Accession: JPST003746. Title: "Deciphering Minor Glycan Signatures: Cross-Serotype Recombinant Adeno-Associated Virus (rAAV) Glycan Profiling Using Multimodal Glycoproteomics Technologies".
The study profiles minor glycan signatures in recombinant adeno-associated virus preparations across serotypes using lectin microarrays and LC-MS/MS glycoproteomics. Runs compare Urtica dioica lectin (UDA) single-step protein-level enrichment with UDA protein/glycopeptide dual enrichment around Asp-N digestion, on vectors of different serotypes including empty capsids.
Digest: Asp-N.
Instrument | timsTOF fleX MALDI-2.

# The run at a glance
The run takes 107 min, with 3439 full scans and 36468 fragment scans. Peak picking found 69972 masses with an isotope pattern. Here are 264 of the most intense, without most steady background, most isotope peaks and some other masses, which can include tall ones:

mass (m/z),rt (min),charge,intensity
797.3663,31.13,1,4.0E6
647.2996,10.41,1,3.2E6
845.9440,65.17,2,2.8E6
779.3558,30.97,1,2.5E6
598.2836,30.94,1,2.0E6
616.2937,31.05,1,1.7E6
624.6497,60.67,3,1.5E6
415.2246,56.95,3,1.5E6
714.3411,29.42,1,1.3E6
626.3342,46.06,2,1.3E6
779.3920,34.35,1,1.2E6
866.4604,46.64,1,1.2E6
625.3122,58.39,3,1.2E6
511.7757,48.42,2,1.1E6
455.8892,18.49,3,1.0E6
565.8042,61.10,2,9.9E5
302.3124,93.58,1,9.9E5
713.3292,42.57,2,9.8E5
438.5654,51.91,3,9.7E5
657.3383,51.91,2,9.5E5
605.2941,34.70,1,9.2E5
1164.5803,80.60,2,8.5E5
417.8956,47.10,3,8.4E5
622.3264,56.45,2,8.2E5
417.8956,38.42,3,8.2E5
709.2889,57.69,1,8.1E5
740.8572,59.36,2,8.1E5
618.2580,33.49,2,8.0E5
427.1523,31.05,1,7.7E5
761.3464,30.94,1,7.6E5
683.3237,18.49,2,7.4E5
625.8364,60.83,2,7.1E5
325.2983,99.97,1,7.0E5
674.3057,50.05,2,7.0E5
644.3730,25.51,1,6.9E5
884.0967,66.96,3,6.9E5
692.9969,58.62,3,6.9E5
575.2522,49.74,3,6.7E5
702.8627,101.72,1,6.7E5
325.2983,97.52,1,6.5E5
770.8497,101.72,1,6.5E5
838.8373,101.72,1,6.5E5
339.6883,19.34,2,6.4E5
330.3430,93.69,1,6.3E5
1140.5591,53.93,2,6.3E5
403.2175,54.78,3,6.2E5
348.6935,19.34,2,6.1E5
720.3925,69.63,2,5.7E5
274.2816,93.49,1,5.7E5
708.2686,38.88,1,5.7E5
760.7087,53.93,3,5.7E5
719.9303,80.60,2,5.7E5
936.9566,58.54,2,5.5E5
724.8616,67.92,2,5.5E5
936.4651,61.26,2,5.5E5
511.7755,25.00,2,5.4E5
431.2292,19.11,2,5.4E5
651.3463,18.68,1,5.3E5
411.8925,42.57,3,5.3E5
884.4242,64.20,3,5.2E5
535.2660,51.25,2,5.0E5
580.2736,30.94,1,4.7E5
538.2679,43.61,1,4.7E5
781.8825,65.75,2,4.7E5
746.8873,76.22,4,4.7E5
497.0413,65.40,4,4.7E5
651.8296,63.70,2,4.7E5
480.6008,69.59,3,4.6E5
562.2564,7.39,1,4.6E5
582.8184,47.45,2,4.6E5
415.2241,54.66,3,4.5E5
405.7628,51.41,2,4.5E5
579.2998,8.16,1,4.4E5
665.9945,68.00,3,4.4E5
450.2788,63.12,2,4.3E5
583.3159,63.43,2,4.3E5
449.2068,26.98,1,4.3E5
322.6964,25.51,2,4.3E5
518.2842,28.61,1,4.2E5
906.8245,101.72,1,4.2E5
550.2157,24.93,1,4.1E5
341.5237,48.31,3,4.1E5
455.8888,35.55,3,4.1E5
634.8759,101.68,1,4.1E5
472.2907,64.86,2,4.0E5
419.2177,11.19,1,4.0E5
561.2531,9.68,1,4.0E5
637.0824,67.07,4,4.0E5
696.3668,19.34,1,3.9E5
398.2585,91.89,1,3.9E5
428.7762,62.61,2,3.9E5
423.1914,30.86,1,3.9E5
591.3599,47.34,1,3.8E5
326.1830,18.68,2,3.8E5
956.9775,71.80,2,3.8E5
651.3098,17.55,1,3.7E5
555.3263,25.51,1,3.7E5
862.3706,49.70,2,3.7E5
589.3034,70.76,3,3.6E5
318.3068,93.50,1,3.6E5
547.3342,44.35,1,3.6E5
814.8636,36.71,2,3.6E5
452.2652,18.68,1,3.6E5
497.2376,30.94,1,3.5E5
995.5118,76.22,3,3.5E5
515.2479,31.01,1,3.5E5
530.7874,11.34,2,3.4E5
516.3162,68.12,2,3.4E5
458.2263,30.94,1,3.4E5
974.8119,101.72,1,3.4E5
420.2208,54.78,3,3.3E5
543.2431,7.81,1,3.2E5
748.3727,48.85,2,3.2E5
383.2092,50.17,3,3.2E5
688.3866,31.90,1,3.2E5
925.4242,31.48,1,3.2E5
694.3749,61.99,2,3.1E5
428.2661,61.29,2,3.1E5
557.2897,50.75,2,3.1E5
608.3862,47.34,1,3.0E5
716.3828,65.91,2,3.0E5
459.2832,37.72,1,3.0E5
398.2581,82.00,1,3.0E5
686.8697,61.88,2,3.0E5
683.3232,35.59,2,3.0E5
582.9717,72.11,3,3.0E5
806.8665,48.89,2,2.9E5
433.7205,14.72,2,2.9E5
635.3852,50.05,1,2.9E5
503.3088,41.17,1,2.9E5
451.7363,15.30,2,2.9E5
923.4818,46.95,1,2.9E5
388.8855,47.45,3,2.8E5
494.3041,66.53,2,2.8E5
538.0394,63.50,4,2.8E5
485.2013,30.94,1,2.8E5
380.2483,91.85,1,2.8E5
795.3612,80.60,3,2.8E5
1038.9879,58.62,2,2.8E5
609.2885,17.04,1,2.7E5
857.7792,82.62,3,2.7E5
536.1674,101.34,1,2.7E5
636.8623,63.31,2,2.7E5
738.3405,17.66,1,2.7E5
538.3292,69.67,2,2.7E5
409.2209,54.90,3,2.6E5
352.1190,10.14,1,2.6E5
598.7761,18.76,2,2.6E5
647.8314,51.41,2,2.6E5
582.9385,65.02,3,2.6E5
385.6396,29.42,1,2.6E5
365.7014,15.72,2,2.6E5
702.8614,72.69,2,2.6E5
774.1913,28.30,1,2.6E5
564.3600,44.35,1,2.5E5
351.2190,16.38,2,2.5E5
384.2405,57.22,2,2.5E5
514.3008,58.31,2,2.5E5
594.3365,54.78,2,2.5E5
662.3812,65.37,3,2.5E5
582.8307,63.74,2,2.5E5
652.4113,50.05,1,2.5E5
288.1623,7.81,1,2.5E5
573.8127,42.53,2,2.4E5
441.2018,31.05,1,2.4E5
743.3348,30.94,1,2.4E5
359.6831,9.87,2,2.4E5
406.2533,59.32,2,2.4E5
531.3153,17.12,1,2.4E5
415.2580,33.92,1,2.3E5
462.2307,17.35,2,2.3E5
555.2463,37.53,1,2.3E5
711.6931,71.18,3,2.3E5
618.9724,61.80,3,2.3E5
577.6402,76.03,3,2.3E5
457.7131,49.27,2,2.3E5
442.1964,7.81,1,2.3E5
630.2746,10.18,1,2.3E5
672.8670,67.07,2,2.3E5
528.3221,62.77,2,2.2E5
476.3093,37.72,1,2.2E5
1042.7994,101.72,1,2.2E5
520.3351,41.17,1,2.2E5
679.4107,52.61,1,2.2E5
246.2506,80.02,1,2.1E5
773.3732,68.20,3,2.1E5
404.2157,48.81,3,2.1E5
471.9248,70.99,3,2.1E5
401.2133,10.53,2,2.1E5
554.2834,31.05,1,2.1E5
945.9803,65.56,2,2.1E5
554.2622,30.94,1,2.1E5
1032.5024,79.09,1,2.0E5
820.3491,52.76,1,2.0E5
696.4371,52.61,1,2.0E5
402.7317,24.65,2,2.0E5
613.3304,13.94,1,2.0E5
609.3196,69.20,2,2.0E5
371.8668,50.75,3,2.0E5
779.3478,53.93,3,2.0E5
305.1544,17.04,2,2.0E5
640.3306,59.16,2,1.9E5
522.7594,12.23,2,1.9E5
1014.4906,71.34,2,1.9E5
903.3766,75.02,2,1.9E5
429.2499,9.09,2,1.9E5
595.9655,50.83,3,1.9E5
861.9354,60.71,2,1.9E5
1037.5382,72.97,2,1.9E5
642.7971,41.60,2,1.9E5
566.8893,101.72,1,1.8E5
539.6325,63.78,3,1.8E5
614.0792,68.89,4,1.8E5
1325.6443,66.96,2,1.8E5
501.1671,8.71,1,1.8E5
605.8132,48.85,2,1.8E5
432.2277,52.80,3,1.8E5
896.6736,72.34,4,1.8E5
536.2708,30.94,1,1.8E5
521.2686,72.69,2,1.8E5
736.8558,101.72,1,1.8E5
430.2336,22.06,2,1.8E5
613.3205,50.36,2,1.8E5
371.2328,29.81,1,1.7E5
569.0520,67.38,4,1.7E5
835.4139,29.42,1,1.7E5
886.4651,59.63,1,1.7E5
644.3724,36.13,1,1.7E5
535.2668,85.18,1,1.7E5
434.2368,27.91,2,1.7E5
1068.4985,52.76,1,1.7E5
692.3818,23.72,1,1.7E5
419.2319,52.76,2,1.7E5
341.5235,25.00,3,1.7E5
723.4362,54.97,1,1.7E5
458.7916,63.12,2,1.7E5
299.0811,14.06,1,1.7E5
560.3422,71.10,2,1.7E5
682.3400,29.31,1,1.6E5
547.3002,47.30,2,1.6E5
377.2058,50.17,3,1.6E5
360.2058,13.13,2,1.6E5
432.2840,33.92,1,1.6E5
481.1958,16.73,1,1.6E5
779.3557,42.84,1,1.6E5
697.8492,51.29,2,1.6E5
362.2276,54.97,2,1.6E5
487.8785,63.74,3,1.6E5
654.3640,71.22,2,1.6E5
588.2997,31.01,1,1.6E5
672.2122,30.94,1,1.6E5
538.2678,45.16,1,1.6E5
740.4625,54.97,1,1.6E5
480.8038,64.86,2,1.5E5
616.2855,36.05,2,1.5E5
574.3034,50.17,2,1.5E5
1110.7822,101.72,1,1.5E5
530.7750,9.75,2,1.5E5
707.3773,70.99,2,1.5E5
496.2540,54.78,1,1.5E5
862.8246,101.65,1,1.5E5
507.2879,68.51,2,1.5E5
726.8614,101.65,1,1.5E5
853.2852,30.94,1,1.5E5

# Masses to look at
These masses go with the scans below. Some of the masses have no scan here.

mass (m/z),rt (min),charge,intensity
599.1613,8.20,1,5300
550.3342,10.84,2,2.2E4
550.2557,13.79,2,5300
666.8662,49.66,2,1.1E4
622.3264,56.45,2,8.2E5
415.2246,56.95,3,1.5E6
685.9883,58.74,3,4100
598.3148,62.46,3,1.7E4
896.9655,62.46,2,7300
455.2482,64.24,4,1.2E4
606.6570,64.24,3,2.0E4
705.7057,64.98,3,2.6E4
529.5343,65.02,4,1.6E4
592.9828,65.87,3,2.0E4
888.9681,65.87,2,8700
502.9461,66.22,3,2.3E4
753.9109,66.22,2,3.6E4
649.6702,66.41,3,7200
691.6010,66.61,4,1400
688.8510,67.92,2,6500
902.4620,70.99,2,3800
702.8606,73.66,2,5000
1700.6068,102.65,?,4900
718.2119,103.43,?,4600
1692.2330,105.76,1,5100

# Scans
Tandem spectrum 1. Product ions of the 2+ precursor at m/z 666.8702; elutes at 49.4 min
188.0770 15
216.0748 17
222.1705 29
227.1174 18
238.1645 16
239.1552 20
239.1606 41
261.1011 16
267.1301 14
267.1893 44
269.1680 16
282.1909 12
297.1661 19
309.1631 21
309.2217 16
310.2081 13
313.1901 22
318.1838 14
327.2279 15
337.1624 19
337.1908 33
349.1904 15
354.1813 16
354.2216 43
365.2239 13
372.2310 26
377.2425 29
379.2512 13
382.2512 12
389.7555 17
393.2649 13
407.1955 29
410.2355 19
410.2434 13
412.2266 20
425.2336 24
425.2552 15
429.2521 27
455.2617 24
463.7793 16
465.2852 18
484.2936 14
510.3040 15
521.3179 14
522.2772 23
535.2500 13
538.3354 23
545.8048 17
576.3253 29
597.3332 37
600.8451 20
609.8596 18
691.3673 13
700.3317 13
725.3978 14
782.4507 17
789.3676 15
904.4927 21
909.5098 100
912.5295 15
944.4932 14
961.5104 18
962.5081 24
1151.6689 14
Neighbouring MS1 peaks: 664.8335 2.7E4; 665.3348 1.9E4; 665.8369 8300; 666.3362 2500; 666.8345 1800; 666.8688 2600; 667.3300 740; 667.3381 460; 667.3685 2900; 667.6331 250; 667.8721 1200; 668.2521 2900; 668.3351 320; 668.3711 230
Candidate sequences:
  DKKGPAAIQKNY [toss-up]
Assigned peaks:
- 904.49: y8
- 961.51: y9
- 372.23: b3
- 429.25: b4
- 597.33: b6
- 909.51: b9
- 455.26: b9(2+)
- 1151.67: b11
- 576.33: b11(2+)
- 407.20: y3-17
- 535.25: y4-17
- 944.49: y9-17
- 600.85: y11-17(2+)
- 412.23: b4-17
- 510.30: b10-18(2+)
- 313.19: internal AIQ

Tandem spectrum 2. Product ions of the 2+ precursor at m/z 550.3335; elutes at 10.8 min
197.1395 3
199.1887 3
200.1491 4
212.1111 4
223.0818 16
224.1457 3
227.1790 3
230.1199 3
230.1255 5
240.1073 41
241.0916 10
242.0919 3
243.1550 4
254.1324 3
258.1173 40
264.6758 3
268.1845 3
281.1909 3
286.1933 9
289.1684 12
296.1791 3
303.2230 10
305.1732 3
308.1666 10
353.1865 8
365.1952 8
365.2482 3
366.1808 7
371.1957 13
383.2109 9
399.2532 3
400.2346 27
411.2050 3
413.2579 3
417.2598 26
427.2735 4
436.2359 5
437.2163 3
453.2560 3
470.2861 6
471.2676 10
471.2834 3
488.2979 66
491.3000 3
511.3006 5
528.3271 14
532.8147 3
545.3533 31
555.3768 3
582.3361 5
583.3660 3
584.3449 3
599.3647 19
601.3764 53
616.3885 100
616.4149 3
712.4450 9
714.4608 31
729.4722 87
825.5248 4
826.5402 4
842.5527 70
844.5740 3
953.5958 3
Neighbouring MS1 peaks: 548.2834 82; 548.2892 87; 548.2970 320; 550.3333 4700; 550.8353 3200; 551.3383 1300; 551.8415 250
Candidate sequences:
  EQLIAKNRK [near certain]
Assigned peaks:
- 417.26: y3
- 545.35: y4
- 616.39: y5
- 729.47: y6
- 842.55: y7
- 371.20: b3
- 400.23: y3-17
- 528.33: y4-17
- 599.36: y5-17
- 712.45: y6-17
- 825.52: y7-17
- 953.60: y8-17
- 353.19: b3-18
- 470.29: internal AKNR

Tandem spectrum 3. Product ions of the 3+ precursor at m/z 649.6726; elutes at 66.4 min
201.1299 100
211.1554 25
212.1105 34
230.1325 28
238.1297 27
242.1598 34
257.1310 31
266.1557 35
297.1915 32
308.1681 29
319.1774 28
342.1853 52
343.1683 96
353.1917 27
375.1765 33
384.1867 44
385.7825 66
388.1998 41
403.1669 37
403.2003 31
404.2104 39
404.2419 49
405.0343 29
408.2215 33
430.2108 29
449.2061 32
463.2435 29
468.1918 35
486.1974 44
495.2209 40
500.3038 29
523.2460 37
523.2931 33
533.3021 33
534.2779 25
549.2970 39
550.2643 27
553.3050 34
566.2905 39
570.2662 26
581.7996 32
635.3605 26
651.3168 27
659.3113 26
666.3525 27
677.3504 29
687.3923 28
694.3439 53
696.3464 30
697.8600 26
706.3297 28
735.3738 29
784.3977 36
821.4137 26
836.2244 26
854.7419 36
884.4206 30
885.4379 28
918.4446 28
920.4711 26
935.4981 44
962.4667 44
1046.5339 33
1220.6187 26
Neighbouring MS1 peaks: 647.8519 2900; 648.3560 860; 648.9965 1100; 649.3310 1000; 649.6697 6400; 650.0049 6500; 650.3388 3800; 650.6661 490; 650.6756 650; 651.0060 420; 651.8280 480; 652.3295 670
Candidate sequences: no confident match

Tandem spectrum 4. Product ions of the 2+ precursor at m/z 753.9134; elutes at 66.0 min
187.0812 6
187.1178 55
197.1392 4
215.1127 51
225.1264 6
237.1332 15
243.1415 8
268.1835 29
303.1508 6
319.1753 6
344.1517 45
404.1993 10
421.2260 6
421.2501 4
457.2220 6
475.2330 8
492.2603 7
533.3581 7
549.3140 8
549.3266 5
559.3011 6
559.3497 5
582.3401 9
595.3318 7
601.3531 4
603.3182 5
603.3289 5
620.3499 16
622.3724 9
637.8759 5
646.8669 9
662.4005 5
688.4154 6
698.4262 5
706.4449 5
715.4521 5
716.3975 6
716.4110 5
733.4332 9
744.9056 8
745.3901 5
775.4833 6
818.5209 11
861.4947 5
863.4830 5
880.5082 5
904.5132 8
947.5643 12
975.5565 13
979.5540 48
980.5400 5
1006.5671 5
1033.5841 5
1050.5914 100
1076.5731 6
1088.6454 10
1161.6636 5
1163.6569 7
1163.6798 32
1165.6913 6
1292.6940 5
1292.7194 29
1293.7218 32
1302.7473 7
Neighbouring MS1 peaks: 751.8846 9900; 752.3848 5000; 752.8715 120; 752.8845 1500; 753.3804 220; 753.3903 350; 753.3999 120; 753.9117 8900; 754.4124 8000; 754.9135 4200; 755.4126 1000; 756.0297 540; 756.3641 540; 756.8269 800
Candidate sequences:
  DVEIATYRKLLEG [near certain]
Assigned peaks:
- 559.35: y5
- 715.45: y6
- 979.55: y8
- 1050.59: y9
- 1163.68: y10
- 582.34: y10(2+)
- 1292.72: y11
- 646.87: y11(2+)
- 344.15: b3
- 457.22: b4
- 1076.57: b9
- 595.33: b10(2+)
- 1302.75: b11
- 716.40: b12(2+)
- 698.43: y6-17
- 861.49: y7-17
- 1033.58: y9-17
- 744.91: prec-18(2+)
- 745.39: prec-17(2+)
- 492.26: internal ATYR
- 549.31: internal TYRK
- 1293.72: y11 iso1

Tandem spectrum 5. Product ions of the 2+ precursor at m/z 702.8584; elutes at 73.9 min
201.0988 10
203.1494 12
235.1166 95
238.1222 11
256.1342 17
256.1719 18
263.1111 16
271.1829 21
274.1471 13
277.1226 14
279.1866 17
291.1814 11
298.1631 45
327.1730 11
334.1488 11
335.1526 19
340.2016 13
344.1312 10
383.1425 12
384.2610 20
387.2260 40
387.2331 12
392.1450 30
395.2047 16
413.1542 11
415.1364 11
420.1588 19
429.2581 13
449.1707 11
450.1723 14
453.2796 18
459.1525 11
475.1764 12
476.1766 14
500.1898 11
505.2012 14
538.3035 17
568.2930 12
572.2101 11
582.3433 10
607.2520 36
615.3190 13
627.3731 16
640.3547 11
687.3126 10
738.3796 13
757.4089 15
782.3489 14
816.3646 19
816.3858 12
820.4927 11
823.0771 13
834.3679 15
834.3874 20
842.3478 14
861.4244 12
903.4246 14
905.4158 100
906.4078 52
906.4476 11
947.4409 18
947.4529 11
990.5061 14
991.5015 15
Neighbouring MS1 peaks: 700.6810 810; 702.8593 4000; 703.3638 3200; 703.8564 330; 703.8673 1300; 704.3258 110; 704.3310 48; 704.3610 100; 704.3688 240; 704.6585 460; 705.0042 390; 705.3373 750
Candidate sequences:
  DFEGWKAAIPSAL [very likely]
Assigned peaks:
- 387.23: y4
- 392.15: b3
- 449.17: b4
- 834.39: b7
- 905.42: b8
- 816.36: b7-18

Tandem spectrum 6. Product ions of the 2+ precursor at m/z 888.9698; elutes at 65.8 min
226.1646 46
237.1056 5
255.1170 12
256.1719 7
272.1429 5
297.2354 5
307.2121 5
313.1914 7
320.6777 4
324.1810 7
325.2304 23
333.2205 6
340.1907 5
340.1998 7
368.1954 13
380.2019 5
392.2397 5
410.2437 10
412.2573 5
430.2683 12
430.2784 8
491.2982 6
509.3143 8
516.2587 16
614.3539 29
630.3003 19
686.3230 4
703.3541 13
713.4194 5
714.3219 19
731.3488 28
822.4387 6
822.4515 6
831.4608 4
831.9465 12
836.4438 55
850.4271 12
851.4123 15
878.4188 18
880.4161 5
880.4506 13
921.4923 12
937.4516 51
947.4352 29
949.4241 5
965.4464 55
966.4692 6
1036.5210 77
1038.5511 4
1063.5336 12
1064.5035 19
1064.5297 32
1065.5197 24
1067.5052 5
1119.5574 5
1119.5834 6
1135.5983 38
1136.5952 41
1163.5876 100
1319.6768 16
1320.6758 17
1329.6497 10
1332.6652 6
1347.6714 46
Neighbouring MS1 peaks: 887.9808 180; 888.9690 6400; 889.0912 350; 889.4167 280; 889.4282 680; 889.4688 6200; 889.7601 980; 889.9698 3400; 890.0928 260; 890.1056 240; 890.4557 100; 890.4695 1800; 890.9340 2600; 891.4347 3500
Candidate sequences:
  DRIMNTFSVVPSPKVS [near certain]
Assigned peaks:
- 430.27: y4
- 614.35: y6
- 713.42: y7
- 831.46: y15(2+)
- 516.26: b4
- 630.30: b5
- 731.35: b6
- 878.42: b7
- 965.45: b8
- 1064.53: b9
- 1163.59: b10
- 1347.67: b12
- 836.44: b15(2+)
- 412.26: y4-18
- 822.45: y15-18(2+)
- 368.20: b3-17
- 714.32: b6-17
- 947.44: b8-18
- 1329.65: b12-18
- 703.35: a6
- 850.43: a7
- 937.45: a8
- 1036.52: a9
- 1135.60: a10
- 1319.68: a12
- 880.45: prec-17(2+)
- 1136.60: a10 iso1
- 1320.68: a12 iso1

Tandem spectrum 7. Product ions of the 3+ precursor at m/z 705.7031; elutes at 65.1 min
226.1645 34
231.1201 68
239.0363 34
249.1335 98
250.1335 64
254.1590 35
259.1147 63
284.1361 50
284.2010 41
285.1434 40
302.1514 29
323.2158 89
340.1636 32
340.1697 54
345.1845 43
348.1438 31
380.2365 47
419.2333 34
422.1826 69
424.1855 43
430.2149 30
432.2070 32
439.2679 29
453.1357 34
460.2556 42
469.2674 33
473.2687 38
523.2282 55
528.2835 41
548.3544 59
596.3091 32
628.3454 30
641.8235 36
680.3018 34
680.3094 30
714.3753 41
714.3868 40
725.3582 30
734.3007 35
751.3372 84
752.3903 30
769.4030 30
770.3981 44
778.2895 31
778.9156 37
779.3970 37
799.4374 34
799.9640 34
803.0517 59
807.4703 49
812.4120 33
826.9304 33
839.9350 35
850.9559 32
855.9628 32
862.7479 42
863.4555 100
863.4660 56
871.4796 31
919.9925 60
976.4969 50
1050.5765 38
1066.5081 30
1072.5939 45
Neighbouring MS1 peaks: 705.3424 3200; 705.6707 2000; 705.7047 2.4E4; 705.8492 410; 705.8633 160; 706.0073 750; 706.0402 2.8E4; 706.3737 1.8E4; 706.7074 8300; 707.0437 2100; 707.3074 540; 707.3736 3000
Candidate sequences:
  EFLGLEAGPPKPKPNQQHQ [very likely]
Assigned peaks:
- 284.14: y2
- 751.34: y6
- 976.50: y8
- 863.46: y16(2+)
- 919.99: y17(2+)
- 523.23: y4-17
- 769.40: y14-18(2+)

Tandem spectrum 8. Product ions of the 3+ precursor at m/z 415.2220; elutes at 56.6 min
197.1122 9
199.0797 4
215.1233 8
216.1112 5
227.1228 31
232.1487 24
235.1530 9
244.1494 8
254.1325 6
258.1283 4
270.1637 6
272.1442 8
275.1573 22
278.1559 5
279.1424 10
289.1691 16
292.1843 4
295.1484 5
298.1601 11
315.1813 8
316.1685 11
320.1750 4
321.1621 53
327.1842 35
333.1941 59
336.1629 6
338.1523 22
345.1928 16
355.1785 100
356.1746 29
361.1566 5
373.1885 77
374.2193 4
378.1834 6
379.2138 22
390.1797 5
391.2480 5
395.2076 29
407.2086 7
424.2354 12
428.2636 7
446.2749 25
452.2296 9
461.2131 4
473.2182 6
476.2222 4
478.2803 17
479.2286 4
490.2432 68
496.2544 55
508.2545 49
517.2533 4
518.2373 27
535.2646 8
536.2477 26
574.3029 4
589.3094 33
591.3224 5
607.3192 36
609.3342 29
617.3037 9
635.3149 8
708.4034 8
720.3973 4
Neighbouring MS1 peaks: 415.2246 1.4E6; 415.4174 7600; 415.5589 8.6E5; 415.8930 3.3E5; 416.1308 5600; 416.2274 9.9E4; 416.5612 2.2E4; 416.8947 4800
Candidate sequences:
  ESRYVLTGRY [near certain]
Assigned peaks:
- 395.21: y3
- 496.25: y4
- 609.33: y5
- 708.40: y6
- 373.19: b3
- 536.25: b4
- 635.31: b5
- 320.18: y2-18
- 321.16: y2-17
- 378.18: y3-17
- 479.23: y4-17
- 591.32: y5-18
- 355.18: b3-18
- 518.24: b4-18
- 617.30: b5-18
- 345.19: a3
- 508.25: a4
- 607.32: a5
- 428.26: internal LTGR

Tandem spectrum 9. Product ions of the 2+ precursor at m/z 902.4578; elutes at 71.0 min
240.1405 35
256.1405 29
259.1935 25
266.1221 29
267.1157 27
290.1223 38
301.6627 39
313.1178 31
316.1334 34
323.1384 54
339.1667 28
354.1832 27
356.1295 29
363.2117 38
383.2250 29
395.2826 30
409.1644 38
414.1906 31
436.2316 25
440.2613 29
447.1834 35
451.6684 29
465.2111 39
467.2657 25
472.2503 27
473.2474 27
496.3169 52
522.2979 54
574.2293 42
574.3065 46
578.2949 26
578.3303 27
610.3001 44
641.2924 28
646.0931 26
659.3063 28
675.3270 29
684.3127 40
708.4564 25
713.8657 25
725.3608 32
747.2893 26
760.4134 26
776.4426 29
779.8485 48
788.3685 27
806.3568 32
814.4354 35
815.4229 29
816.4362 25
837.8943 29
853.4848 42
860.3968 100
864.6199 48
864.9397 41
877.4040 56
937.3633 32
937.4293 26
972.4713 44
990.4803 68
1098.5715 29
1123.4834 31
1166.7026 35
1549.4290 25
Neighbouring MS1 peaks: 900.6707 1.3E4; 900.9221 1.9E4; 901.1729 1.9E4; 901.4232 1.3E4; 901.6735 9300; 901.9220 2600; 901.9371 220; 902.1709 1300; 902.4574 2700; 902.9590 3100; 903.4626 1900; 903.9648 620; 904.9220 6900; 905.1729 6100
Candidate sequences:
  DAFGGGSLTALPVIETQAG [toss-up]
Assigned peaks:
- 814.44: y8
- 806.36: b9
- 877.40: b10
- 990.48: b11
- 316.13: b3-18
- 574.23: b7-18
- 788.37: b9-18
- 972.47: b11-18

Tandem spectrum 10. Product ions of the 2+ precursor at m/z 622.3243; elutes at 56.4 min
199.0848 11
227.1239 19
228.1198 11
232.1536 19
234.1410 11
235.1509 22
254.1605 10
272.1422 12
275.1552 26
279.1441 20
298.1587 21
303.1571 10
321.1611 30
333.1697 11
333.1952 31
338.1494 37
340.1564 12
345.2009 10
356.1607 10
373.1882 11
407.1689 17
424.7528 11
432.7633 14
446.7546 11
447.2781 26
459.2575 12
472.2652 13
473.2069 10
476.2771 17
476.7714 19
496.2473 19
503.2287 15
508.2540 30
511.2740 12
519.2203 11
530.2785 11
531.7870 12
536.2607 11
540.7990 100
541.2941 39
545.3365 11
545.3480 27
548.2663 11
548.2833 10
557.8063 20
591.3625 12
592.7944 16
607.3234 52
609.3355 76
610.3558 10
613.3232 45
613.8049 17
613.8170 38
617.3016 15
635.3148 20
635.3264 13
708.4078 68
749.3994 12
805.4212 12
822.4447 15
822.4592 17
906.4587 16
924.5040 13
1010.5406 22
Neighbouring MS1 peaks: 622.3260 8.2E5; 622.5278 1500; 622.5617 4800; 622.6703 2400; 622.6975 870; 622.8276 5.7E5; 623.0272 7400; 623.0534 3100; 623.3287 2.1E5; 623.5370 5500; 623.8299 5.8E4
The same neutral mass as scan 8, at another charge and at about the same time. Shared peaks include that scan's b3, b5, y4, y5 and y6.
Candidate sequences:
  ESRYVLTGRY [near certain]
Assigned peaks:
- 496.25: y4
- 609.34: y5
- 708.41: y6
- 557.81: y9(2+)
- 373.19: b3
- 635.31: b5
- 906.46: b8
- 531.79: b9(2+)
- 321.16: y2-17
- 1010.54: y8-17
- 356.16: b3-17
- 519.22: b4-17
- 617.30: b5-18
- 607.32: a5
- 613.32: prec-18(2+)
- 613.82: prec-17(2+)

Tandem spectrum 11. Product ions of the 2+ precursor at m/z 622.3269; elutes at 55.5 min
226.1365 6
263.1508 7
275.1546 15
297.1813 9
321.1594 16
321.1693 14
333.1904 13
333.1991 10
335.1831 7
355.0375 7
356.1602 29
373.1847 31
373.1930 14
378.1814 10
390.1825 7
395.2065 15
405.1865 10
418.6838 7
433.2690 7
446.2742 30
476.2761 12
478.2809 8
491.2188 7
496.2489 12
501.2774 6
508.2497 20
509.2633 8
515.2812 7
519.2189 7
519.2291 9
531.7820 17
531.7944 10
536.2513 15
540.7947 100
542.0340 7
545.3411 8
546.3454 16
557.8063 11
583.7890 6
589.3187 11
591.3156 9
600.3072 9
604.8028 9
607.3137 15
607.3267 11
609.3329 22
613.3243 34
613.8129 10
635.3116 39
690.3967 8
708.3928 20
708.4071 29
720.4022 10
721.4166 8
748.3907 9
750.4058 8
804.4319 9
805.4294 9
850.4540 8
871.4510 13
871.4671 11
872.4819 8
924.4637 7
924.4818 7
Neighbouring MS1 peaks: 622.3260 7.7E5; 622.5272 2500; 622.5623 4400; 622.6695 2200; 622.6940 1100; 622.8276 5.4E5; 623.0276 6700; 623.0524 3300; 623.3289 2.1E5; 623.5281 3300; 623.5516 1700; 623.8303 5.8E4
The same neutral mass as scan 8, at another charge. Recurring here: scan 8's b3, b4, b5, y3, y4, y5 and y6.
Candidate sequences:
  ESRYVLTGRY [near certain]
Assigned peaks:
- 395.21: y3
- 496.25: y4
- 609.33: y5
- 708.41: y6
- 871.47: y7
- 557.81: y9(2+)
- 373.18: b3
- 536.25: b4
- 635.31: b5
- 748.39: b6
- 531.78: b9(2+)
- 321.16: y2-17
- 378.18: y3-17
- 591.32: y5-18
- 690.40: y6-18
- 356.16: b3-17
- 519.22: b4-17
- 508.25: a4
- 720.40: a6
- 613.32: prec-18(2+)
- 613.81: prec-17(2+)

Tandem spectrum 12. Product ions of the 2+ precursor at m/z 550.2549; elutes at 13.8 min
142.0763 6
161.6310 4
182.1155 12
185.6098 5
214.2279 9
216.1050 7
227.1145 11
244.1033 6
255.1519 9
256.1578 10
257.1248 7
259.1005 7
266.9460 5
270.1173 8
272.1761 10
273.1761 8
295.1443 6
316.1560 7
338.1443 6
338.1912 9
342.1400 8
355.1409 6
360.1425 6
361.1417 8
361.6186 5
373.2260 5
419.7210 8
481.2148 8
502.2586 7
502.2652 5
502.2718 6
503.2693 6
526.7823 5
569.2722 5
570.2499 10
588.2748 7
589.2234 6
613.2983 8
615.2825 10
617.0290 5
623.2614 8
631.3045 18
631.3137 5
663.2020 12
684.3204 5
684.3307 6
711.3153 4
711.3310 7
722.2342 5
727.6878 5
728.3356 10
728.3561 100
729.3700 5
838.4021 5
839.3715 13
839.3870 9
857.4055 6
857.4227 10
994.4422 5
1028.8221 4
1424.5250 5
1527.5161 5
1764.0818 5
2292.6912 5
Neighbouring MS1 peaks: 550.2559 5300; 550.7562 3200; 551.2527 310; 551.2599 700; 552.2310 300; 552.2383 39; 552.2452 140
Candidate sequences:
  DGAQPEETPR [near certain]
Assigned peaks:
- 272.18: y2
- 373.23: y3
- 502.27: y4
- 631.30: y5
- 316.16: y5(2+)
- 728.36: y6
- 613.30: y5-18
- 711.33: y6-17
- 838.40: y7-18
- 839.39: y7-17
- 257.12: internal GAQ
- 360.14: internal EET

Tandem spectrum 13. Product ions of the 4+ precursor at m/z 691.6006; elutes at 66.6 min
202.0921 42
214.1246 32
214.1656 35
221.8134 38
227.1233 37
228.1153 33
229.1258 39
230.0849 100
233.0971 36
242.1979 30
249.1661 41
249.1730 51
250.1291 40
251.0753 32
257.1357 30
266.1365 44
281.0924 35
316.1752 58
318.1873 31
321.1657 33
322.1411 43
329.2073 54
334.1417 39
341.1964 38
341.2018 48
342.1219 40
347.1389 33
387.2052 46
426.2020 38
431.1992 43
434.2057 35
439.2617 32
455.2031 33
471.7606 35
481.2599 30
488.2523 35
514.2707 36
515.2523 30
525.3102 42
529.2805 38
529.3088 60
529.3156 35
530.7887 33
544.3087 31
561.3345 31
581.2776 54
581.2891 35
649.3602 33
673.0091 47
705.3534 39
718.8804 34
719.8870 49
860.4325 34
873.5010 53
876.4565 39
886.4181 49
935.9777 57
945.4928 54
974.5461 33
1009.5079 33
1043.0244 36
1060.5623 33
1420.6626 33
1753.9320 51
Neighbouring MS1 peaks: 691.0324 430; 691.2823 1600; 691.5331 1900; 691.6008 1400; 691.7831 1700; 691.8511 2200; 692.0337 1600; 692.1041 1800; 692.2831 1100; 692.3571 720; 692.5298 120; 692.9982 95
Candidate sequences:
  DNQIYIAGHPAFVNYSTSQKISRPG [very likely]
Assigned peaks:
- 529.31: y5
- 329.21: y6(2+)
- 1060.56: y10
- 530.79: y10(2+)
- 718.88: y13(2+)
- 876.46: y16(2+)
- 673.01: y19(3+)
- 935.98: y17-18(2+)
- 705.35: b13-17(2+)

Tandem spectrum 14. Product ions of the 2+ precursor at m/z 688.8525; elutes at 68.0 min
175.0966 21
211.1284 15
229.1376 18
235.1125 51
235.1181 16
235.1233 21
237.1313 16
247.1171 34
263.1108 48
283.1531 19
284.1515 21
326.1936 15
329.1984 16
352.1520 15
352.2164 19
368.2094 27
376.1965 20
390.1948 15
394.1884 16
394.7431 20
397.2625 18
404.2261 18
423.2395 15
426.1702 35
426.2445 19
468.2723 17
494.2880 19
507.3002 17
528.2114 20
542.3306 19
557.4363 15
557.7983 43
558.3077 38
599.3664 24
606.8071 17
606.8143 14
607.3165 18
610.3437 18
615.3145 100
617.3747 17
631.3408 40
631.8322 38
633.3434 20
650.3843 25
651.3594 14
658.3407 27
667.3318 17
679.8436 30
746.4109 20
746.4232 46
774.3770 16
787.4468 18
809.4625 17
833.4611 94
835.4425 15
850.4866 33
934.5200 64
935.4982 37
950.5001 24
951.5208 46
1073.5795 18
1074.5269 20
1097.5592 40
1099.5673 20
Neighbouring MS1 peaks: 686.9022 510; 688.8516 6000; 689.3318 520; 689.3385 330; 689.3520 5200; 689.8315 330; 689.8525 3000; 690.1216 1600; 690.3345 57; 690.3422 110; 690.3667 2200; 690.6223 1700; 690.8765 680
Candidate sequences:
  DFYTSITRARF [near certain]
Assigned peaks:
- 650.38: y5
- 850.49: y7
- 951.52: y8
- 557.80: y9(2+)
- 631.34: y10(2+)
- 426.17: b3
- 376.20: y3-17
- 633.34: y5-17
- 746.42: y6-17
- 833.46: y7-17
- 934.52: y8-17
- 1097.56: y9-17
- 679.84: prec-18(2+)
- 352.15: internal YTS

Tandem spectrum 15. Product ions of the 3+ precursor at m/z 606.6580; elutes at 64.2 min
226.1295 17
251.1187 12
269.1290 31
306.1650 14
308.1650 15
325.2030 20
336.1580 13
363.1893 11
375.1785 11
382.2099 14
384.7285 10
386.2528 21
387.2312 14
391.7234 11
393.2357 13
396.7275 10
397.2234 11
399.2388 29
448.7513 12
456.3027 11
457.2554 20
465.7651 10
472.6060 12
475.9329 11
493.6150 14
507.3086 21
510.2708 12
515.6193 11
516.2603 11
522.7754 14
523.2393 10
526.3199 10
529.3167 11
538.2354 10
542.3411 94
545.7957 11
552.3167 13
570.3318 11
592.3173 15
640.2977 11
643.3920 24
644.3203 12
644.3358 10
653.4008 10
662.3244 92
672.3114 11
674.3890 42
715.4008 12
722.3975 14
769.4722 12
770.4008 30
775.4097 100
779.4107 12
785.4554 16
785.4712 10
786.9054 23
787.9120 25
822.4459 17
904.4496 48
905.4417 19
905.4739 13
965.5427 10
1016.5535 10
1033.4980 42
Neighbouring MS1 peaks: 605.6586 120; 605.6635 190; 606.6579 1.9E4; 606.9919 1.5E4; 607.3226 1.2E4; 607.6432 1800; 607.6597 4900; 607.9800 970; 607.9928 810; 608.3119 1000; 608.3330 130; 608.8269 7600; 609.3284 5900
Candidate sequences:
  DKGRLSKEEIERMVQ [near certain]
Assigned peaks:
- 662.32: y5
- 775.41: y6
- 904.45: y7
- 1033.50: y8
- 787.91: y13(2+)
- 457.26: b4
- 570.33: b5
- 785.46: b7
- 393.24: b7(2+)
- 786.91: b13(2+)
- 516.26: y4-17
- 644.32: y5-18
- 779.41: y13-17(2+)
- 552.32: b5-18
- 448.75: b8-18(2+)
- 542.34: a5

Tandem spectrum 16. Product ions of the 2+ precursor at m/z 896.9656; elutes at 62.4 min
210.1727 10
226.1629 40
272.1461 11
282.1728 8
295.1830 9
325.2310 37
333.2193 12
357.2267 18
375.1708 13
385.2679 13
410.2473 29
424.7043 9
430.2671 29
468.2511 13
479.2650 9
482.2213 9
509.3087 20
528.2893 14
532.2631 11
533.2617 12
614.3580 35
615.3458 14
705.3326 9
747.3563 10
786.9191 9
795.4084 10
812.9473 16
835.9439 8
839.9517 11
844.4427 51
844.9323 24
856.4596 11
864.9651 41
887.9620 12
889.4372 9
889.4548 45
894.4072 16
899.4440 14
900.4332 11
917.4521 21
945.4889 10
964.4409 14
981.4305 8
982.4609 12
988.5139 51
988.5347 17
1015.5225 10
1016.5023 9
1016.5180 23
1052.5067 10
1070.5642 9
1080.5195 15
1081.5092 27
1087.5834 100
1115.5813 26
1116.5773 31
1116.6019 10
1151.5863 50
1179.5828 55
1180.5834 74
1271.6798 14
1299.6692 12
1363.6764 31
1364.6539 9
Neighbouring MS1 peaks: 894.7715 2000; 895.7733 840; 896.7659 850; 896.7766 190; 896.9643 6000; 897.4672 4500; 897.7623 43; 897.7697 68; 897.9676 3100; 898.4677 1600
Relative to scan 6, this peptide measures about 15.99 Da heavier. Shared peaks include scan 6's y4 and y6. Moved by the same mass: that scan's b4 to 532.26, b6 to 747.36, b7 to 894.41, b8 to 981.43, b9 to 1080.52.
Candidate sequences:
  DRIM[Oxidation]NTFSVVPSPKVS [near certain]
Assigned peaks:
- 333.22: y3
- 430.27: y4
- 614.36: y6
- 532.26: b4
- 747.36: b6
- 894.41: b7
- 981.43: b8
- 1080.52: b9
- 1179.58: b10
- 1363.68: b12
- 844.44: b15(2+)
- 917.45: b8-64
- 482.22: b8-18(2+)
- 1016.52: b9-64
- 1299.67: b12-64
- 835.94: b15-17(2+)
- 357.23: a3
- 1151.59: a10
- 887.96: prec-18(2+)
- 375.17: internal IM[Oxidation]N
- 509.31: internal PSPKV
- 1180.58: b10 iso1

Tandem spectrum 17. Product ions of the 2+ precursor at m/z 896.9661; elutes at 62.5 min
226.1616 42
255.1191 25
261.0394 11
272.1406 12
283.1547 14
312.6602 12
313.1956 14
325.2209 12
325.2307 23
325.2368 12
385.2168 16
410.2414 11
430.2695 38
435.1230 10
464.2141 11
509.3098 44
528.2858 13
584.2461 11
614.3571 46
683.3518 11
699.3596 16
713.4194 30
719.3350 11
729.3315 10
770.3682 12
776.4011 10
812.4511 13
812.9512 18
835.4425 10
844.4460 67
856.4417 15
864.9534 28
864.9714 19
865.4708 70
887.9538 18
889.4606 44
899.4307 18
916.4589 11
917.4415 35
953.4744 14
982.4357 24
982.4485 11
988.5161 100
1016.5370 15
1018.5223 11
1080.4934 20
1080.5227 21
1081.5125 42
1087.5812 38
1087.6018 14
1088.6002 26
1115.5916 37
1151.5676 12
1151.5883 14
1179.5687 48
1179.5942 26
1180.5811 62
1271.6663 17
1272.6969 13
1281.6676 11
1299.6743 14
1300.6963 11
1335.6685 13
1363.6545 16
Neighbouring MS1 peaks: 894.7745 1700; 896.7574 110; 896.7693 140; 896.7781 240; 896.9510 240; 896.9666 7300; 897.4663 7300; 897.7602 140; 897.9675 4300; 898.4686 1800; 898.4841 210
Same precursor as scan 16 and at about the same time. The peaks in common include scan 16's b9, b10, b12, b15(2+), y4 and y6.
Candidate sequences:
  DRIM[Oxidation]NTFSVVPSPKVS [very likely]
Assigned peaks:
- 430.27: y4
- 614.36: y6
- 713.42: y7
- 272.14: b2
- 385.22: b3
- 1080.52: b9
- 1179.59: b10
- 1363.65: b12
- 844.45: b15(2+)
- 683.35: b6-64
- 729.33: b6-18
- 1115.59: b10-64
- 1299.67: b12-64
- 835.44: b15-18(2+)
- 864.97: prec-64(2+)
- 887.95: prec-18(2+)
- 410.24: internal PSPK
- 509.31: internal PSPKV

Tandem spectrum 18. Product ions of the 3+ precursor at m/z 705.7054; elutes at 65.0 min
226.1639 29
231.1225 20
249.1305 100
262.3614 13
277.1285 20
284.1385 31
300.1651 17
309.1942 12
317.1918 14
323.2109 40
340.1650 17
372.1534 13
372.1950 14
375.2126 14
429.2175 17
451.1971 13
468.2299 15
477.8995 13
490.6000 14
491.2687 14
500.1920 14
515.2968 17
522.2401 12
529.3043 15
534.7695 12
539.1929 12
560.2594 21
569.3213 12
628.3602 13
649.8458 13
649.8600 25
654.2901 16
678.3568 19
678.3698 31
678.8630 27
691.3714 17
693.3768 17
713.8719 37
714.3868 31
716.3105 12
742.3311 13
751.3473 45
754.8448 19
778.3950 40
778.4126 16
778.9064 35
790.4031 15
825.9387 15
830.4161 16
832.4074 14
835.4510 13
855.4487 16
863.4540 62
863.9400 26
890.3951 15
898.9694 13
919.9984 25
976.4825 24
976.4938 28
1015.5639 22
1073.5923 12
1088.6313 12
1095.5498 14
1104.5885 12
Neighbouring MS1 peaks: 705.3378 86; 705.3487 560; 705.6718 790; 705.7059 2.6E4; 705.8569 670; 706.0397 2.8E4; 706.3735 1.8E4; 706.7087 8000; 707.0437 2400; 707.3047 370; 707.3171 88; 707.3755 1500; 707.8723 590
Same precursor as scan 7 and at about the same time. The peaks in common include that scan's y2, y6, y8, y16(2+) and y17(2+).
Candidate sequences:
  EFLGLEAGPPKPKPNQQHQ [near certain]
Assigned peaks:
- 284.14: y2
- 654.29: y5
- 751.35: y6
- 976.49: y8
- 1104.59: y9
- 649.85: y11(2+)
- 678.36: y12(2+)
- 713.87: y13(2+)
- 778.40: y14(2+)
- 863.45: y16(2+)
- 920.00: y17(2+)
- 522.24: y4-18
- 825.94: y15-18(2+)
- 372.20: b3-18
- 429.22: b4-18
- 678.86: y12(2+) iso1

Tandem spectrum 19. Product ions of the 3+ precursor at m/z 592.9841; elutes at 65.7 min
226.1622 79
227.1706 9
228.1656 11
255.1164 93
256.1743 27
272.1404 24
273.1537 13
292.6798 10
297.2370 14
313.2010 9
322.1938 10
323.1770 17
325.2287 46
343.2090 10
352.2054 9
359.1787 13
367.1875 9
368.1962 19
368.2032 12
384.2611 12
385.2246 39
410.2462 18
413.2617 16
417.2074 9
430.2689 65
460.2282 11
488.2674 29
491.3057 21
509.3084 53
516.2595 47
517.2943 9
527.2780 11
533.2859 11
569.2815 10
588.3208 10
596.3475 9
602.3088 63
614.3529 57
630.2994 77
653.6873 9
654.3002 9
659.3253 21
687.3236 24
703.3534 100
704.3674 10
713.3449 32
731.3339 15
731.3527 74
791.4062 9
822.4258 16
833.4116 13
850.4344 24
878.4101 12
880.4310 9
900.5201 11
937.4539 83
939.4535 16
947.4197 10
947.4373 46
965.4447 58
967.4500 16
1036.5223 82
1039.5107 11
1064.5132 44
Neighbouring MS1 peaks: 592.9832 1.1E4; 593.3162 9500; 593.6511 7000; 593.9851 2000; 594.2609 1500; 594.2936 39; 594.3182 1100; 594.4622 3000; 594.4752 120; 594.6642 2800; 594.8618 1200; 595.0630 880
Same neutral mass as scan 6, in a different charge state and at about the same time. The peaks in common include that scan's b4, b5, b6, b7, b8, b9, y4 and y6.
Candidate sequences:
  DRIMNTFSVVPSPKVS [near certain]
Assigned peaks:
- 430.27: y4
- 517.29: y5
- 614.35: y6
- 272.14: b2
- 385.22: b3
- 516.26: b4
- 630.30: b5
- 731.35: b6
- 878.41: b7
- 965.44: b8
- 1064.51: b9
- 596.35: y6-18
- 368.20: b3-17
- 713.34: b6-18
- 947.44: b8-18
- 488.27: a4
- 602.31: a5
- 703.35: a6
- 937.45: a8
- 1036.52: a9
- 509.31: internal PSPKV

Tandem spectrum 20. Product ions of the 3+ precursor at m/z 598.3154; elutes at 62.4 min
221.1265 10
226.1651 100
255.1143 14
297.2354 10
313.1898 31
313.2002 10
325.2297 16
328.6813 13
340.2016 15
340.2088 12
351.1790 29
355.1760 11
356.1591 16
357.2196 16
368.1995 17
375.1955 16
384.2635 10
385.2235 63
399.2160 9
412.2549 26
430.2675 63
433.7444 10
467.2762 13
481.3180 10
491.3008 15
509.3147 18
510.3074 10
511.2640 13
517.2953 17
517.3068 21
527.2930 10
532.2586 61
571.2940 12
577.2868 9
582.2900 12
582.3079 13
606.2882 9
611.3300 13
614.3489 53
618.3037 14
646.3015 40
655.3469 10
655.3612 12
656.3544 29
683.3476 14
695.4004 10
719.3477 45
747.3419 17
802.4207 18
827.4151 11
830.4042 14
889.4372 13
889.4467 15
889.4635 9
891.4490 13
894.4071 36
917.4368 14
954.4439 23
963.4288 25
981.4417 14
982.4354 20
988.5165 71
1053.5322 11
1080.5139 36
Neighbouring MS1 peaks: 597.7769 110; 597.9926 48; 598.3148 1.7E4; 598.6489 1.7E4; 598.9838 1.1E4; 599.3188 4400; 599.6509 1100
Same neutral mass as scan 17, in a different charge state and at about the same time. Shared peaks include that scan's b3, b9, y4 and y6.
Candidate sequences:
  DRIM[Oxidation]NTFSVVPSPKVS [near certain]
Assigned peaks:
- 430.27: y4
- 517.30: y5
- 614.35: y6
- 357.22: y7(2+)
- 385.22: b3
- 532.26: b4
- 646.30: b5
- 747.34: b6
- 894.41: b7
- 981.44: b8
- 1080.51: b9
- 412.25: y4-18
- 695.40: y7-18
- 368.20: b3-17
- 683.35: b6-64
- 963.43: b8-18
- 618.30: a5
- 719.35: a6

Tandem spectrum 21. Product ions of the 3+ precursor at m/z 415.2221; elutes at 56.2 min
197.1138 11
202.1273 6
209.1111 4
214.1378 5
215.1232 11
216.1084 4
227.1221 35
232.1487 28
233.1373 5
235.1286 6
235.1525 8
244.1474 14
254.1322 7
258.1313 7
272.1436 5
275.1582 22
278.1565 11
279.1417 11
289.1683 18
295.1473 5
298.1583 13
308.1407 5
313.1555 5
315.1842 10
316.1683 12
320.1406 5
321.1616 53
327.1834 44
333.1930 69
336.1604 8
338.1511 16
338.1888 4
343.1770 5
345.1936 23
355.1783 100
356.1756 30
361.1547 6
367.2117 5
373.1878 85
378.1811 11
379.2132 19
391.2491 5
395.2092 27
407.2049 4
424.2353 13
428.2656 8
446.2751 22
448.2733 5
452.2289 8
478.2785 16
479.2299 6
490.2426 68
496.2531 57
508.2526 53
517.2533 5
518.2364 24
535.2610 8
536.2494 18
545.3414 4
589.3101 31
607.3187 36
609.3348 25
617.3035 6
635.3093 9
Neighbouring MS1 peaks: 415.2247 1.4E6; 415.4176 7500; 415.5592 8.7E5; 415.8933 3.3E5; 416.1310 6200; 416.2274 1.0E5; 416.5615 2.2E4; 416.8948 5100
Same precursor as scan 8 and at about the same time. The peaks in common include scan 8's b3, b4, b5, y3, y4 and y5.
Candidate sequences:
  ESRYVLTGRY [near certain]
Assigned peaks:
- 338.19: y2
- 395.21: y3
- 496.25: y4
- 609.33: y5
- 373.19: b3
- 536.25: b4
- 635.31: b5
- 321.16: y2-17
- 378.18: y3-17
- 479.23: y4-17
- 355.18: b3-18
- 518.24: b4-18
- 617.30: b5-18
- 345.19: a3
- 508.25: a4
- 607.32: a5
- 407.20: internal SRY
- 428.27: internal LTGR

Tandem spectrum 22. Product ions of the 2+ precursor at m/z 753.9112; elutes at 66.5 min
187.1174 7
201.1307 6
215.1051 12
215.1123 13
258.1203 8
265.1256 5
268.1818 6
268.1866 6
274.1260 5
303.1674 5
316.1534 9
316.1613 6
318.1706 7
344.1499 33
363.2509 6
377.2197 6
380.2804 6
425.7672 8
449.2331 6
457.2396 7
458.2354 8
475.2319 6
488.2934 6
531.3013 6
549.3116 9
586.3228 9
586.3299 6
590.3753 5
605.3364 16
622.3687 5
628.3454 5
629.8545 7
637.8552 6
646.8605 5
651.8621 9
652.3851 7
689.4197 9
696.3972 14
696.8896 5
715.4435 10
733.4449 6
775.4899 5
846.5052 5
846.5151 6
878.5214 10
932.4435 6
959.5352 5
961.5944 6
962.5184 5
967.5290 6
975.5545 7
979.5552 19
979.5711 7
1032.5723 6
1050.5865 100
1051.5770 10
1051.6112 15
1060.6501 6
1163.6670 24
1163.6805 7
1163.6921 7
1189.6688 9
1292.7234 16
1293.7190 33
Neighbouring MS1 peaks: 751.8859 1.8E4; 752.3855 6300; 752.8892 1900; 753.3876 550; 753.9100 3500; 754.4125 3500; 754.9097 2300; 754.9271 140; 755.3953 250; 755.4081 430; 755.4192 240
Same precursor as scan 4 and at about the same time. Shared peaks include that scan's b3, y6, y8, y9, y10, y11 and y11(2+).
Candidate sequences:
  DVEIATYRKLLEG [near certain]
Assigned peaks:
- 318.17: y3
- 715.44: y6
- 878.52: y7
- 979.56: y8
- 1050.59: y9
- 1163.68: y10
- 1292.72: y11
- 646.86: y11(2+)
- 696.40: y12(2+)
- 215.11: b2
- 344.15: b3
- 1189.67: b10
- 651.86: b11(2+)
- 962.52: y8-17
- 1032.57: y9-18
- 637.86: y11-18(2+)
- 586.33: b10-18(2+)
- 316.15: a3
- 549.31: internal TYRK

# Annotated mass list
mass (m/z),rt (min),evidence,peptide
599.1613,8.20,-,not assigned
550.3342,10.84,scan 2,EQLIAKNRK
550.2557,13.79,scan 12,DGAQPEETPR
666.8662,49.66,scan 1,DKKGPAAIQKNY (uncertain)
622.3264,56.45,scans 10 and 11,ESRYVLTGRY
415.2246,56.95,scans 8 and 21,ESRYVLTGRY
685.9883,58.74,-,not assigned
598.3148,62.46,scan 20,DRIM[Oxidation]NTFSVVPSPKVS
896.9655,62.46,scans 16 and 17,DRIM[Oxidation]NTFSVVPSPKVS
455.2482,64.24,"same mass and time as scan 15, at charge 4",DKGRLSKEEIERMVQ
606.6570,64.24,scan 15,DKGRLSKEEIERMVQ
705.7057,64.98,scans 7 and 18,EFLGLEAGPPKPKPNQQHQ
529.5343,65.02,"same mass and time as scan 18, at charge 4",EFLGLEAGPPKPKPNQQHQ
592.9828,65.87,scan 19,DRIMNTFSVVPSPKVS
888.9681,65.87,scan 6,DRIMNTFSVVPSPKVS
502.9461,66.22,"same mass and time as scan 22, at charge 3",DVEIATYRKLLEG
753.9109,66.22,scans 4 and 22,DVEIATYRKLLEG
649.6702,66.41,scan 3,not assigned
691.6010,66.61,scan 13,DNQIYIAGHPAFVNYSTSQKISRPG
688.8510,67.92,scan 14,DFYTSITRARF
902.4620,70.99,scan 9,DAFGGGSLTALPVIETQAG (uncertain)
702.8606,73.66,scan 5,DFEGWKAAIPSAL
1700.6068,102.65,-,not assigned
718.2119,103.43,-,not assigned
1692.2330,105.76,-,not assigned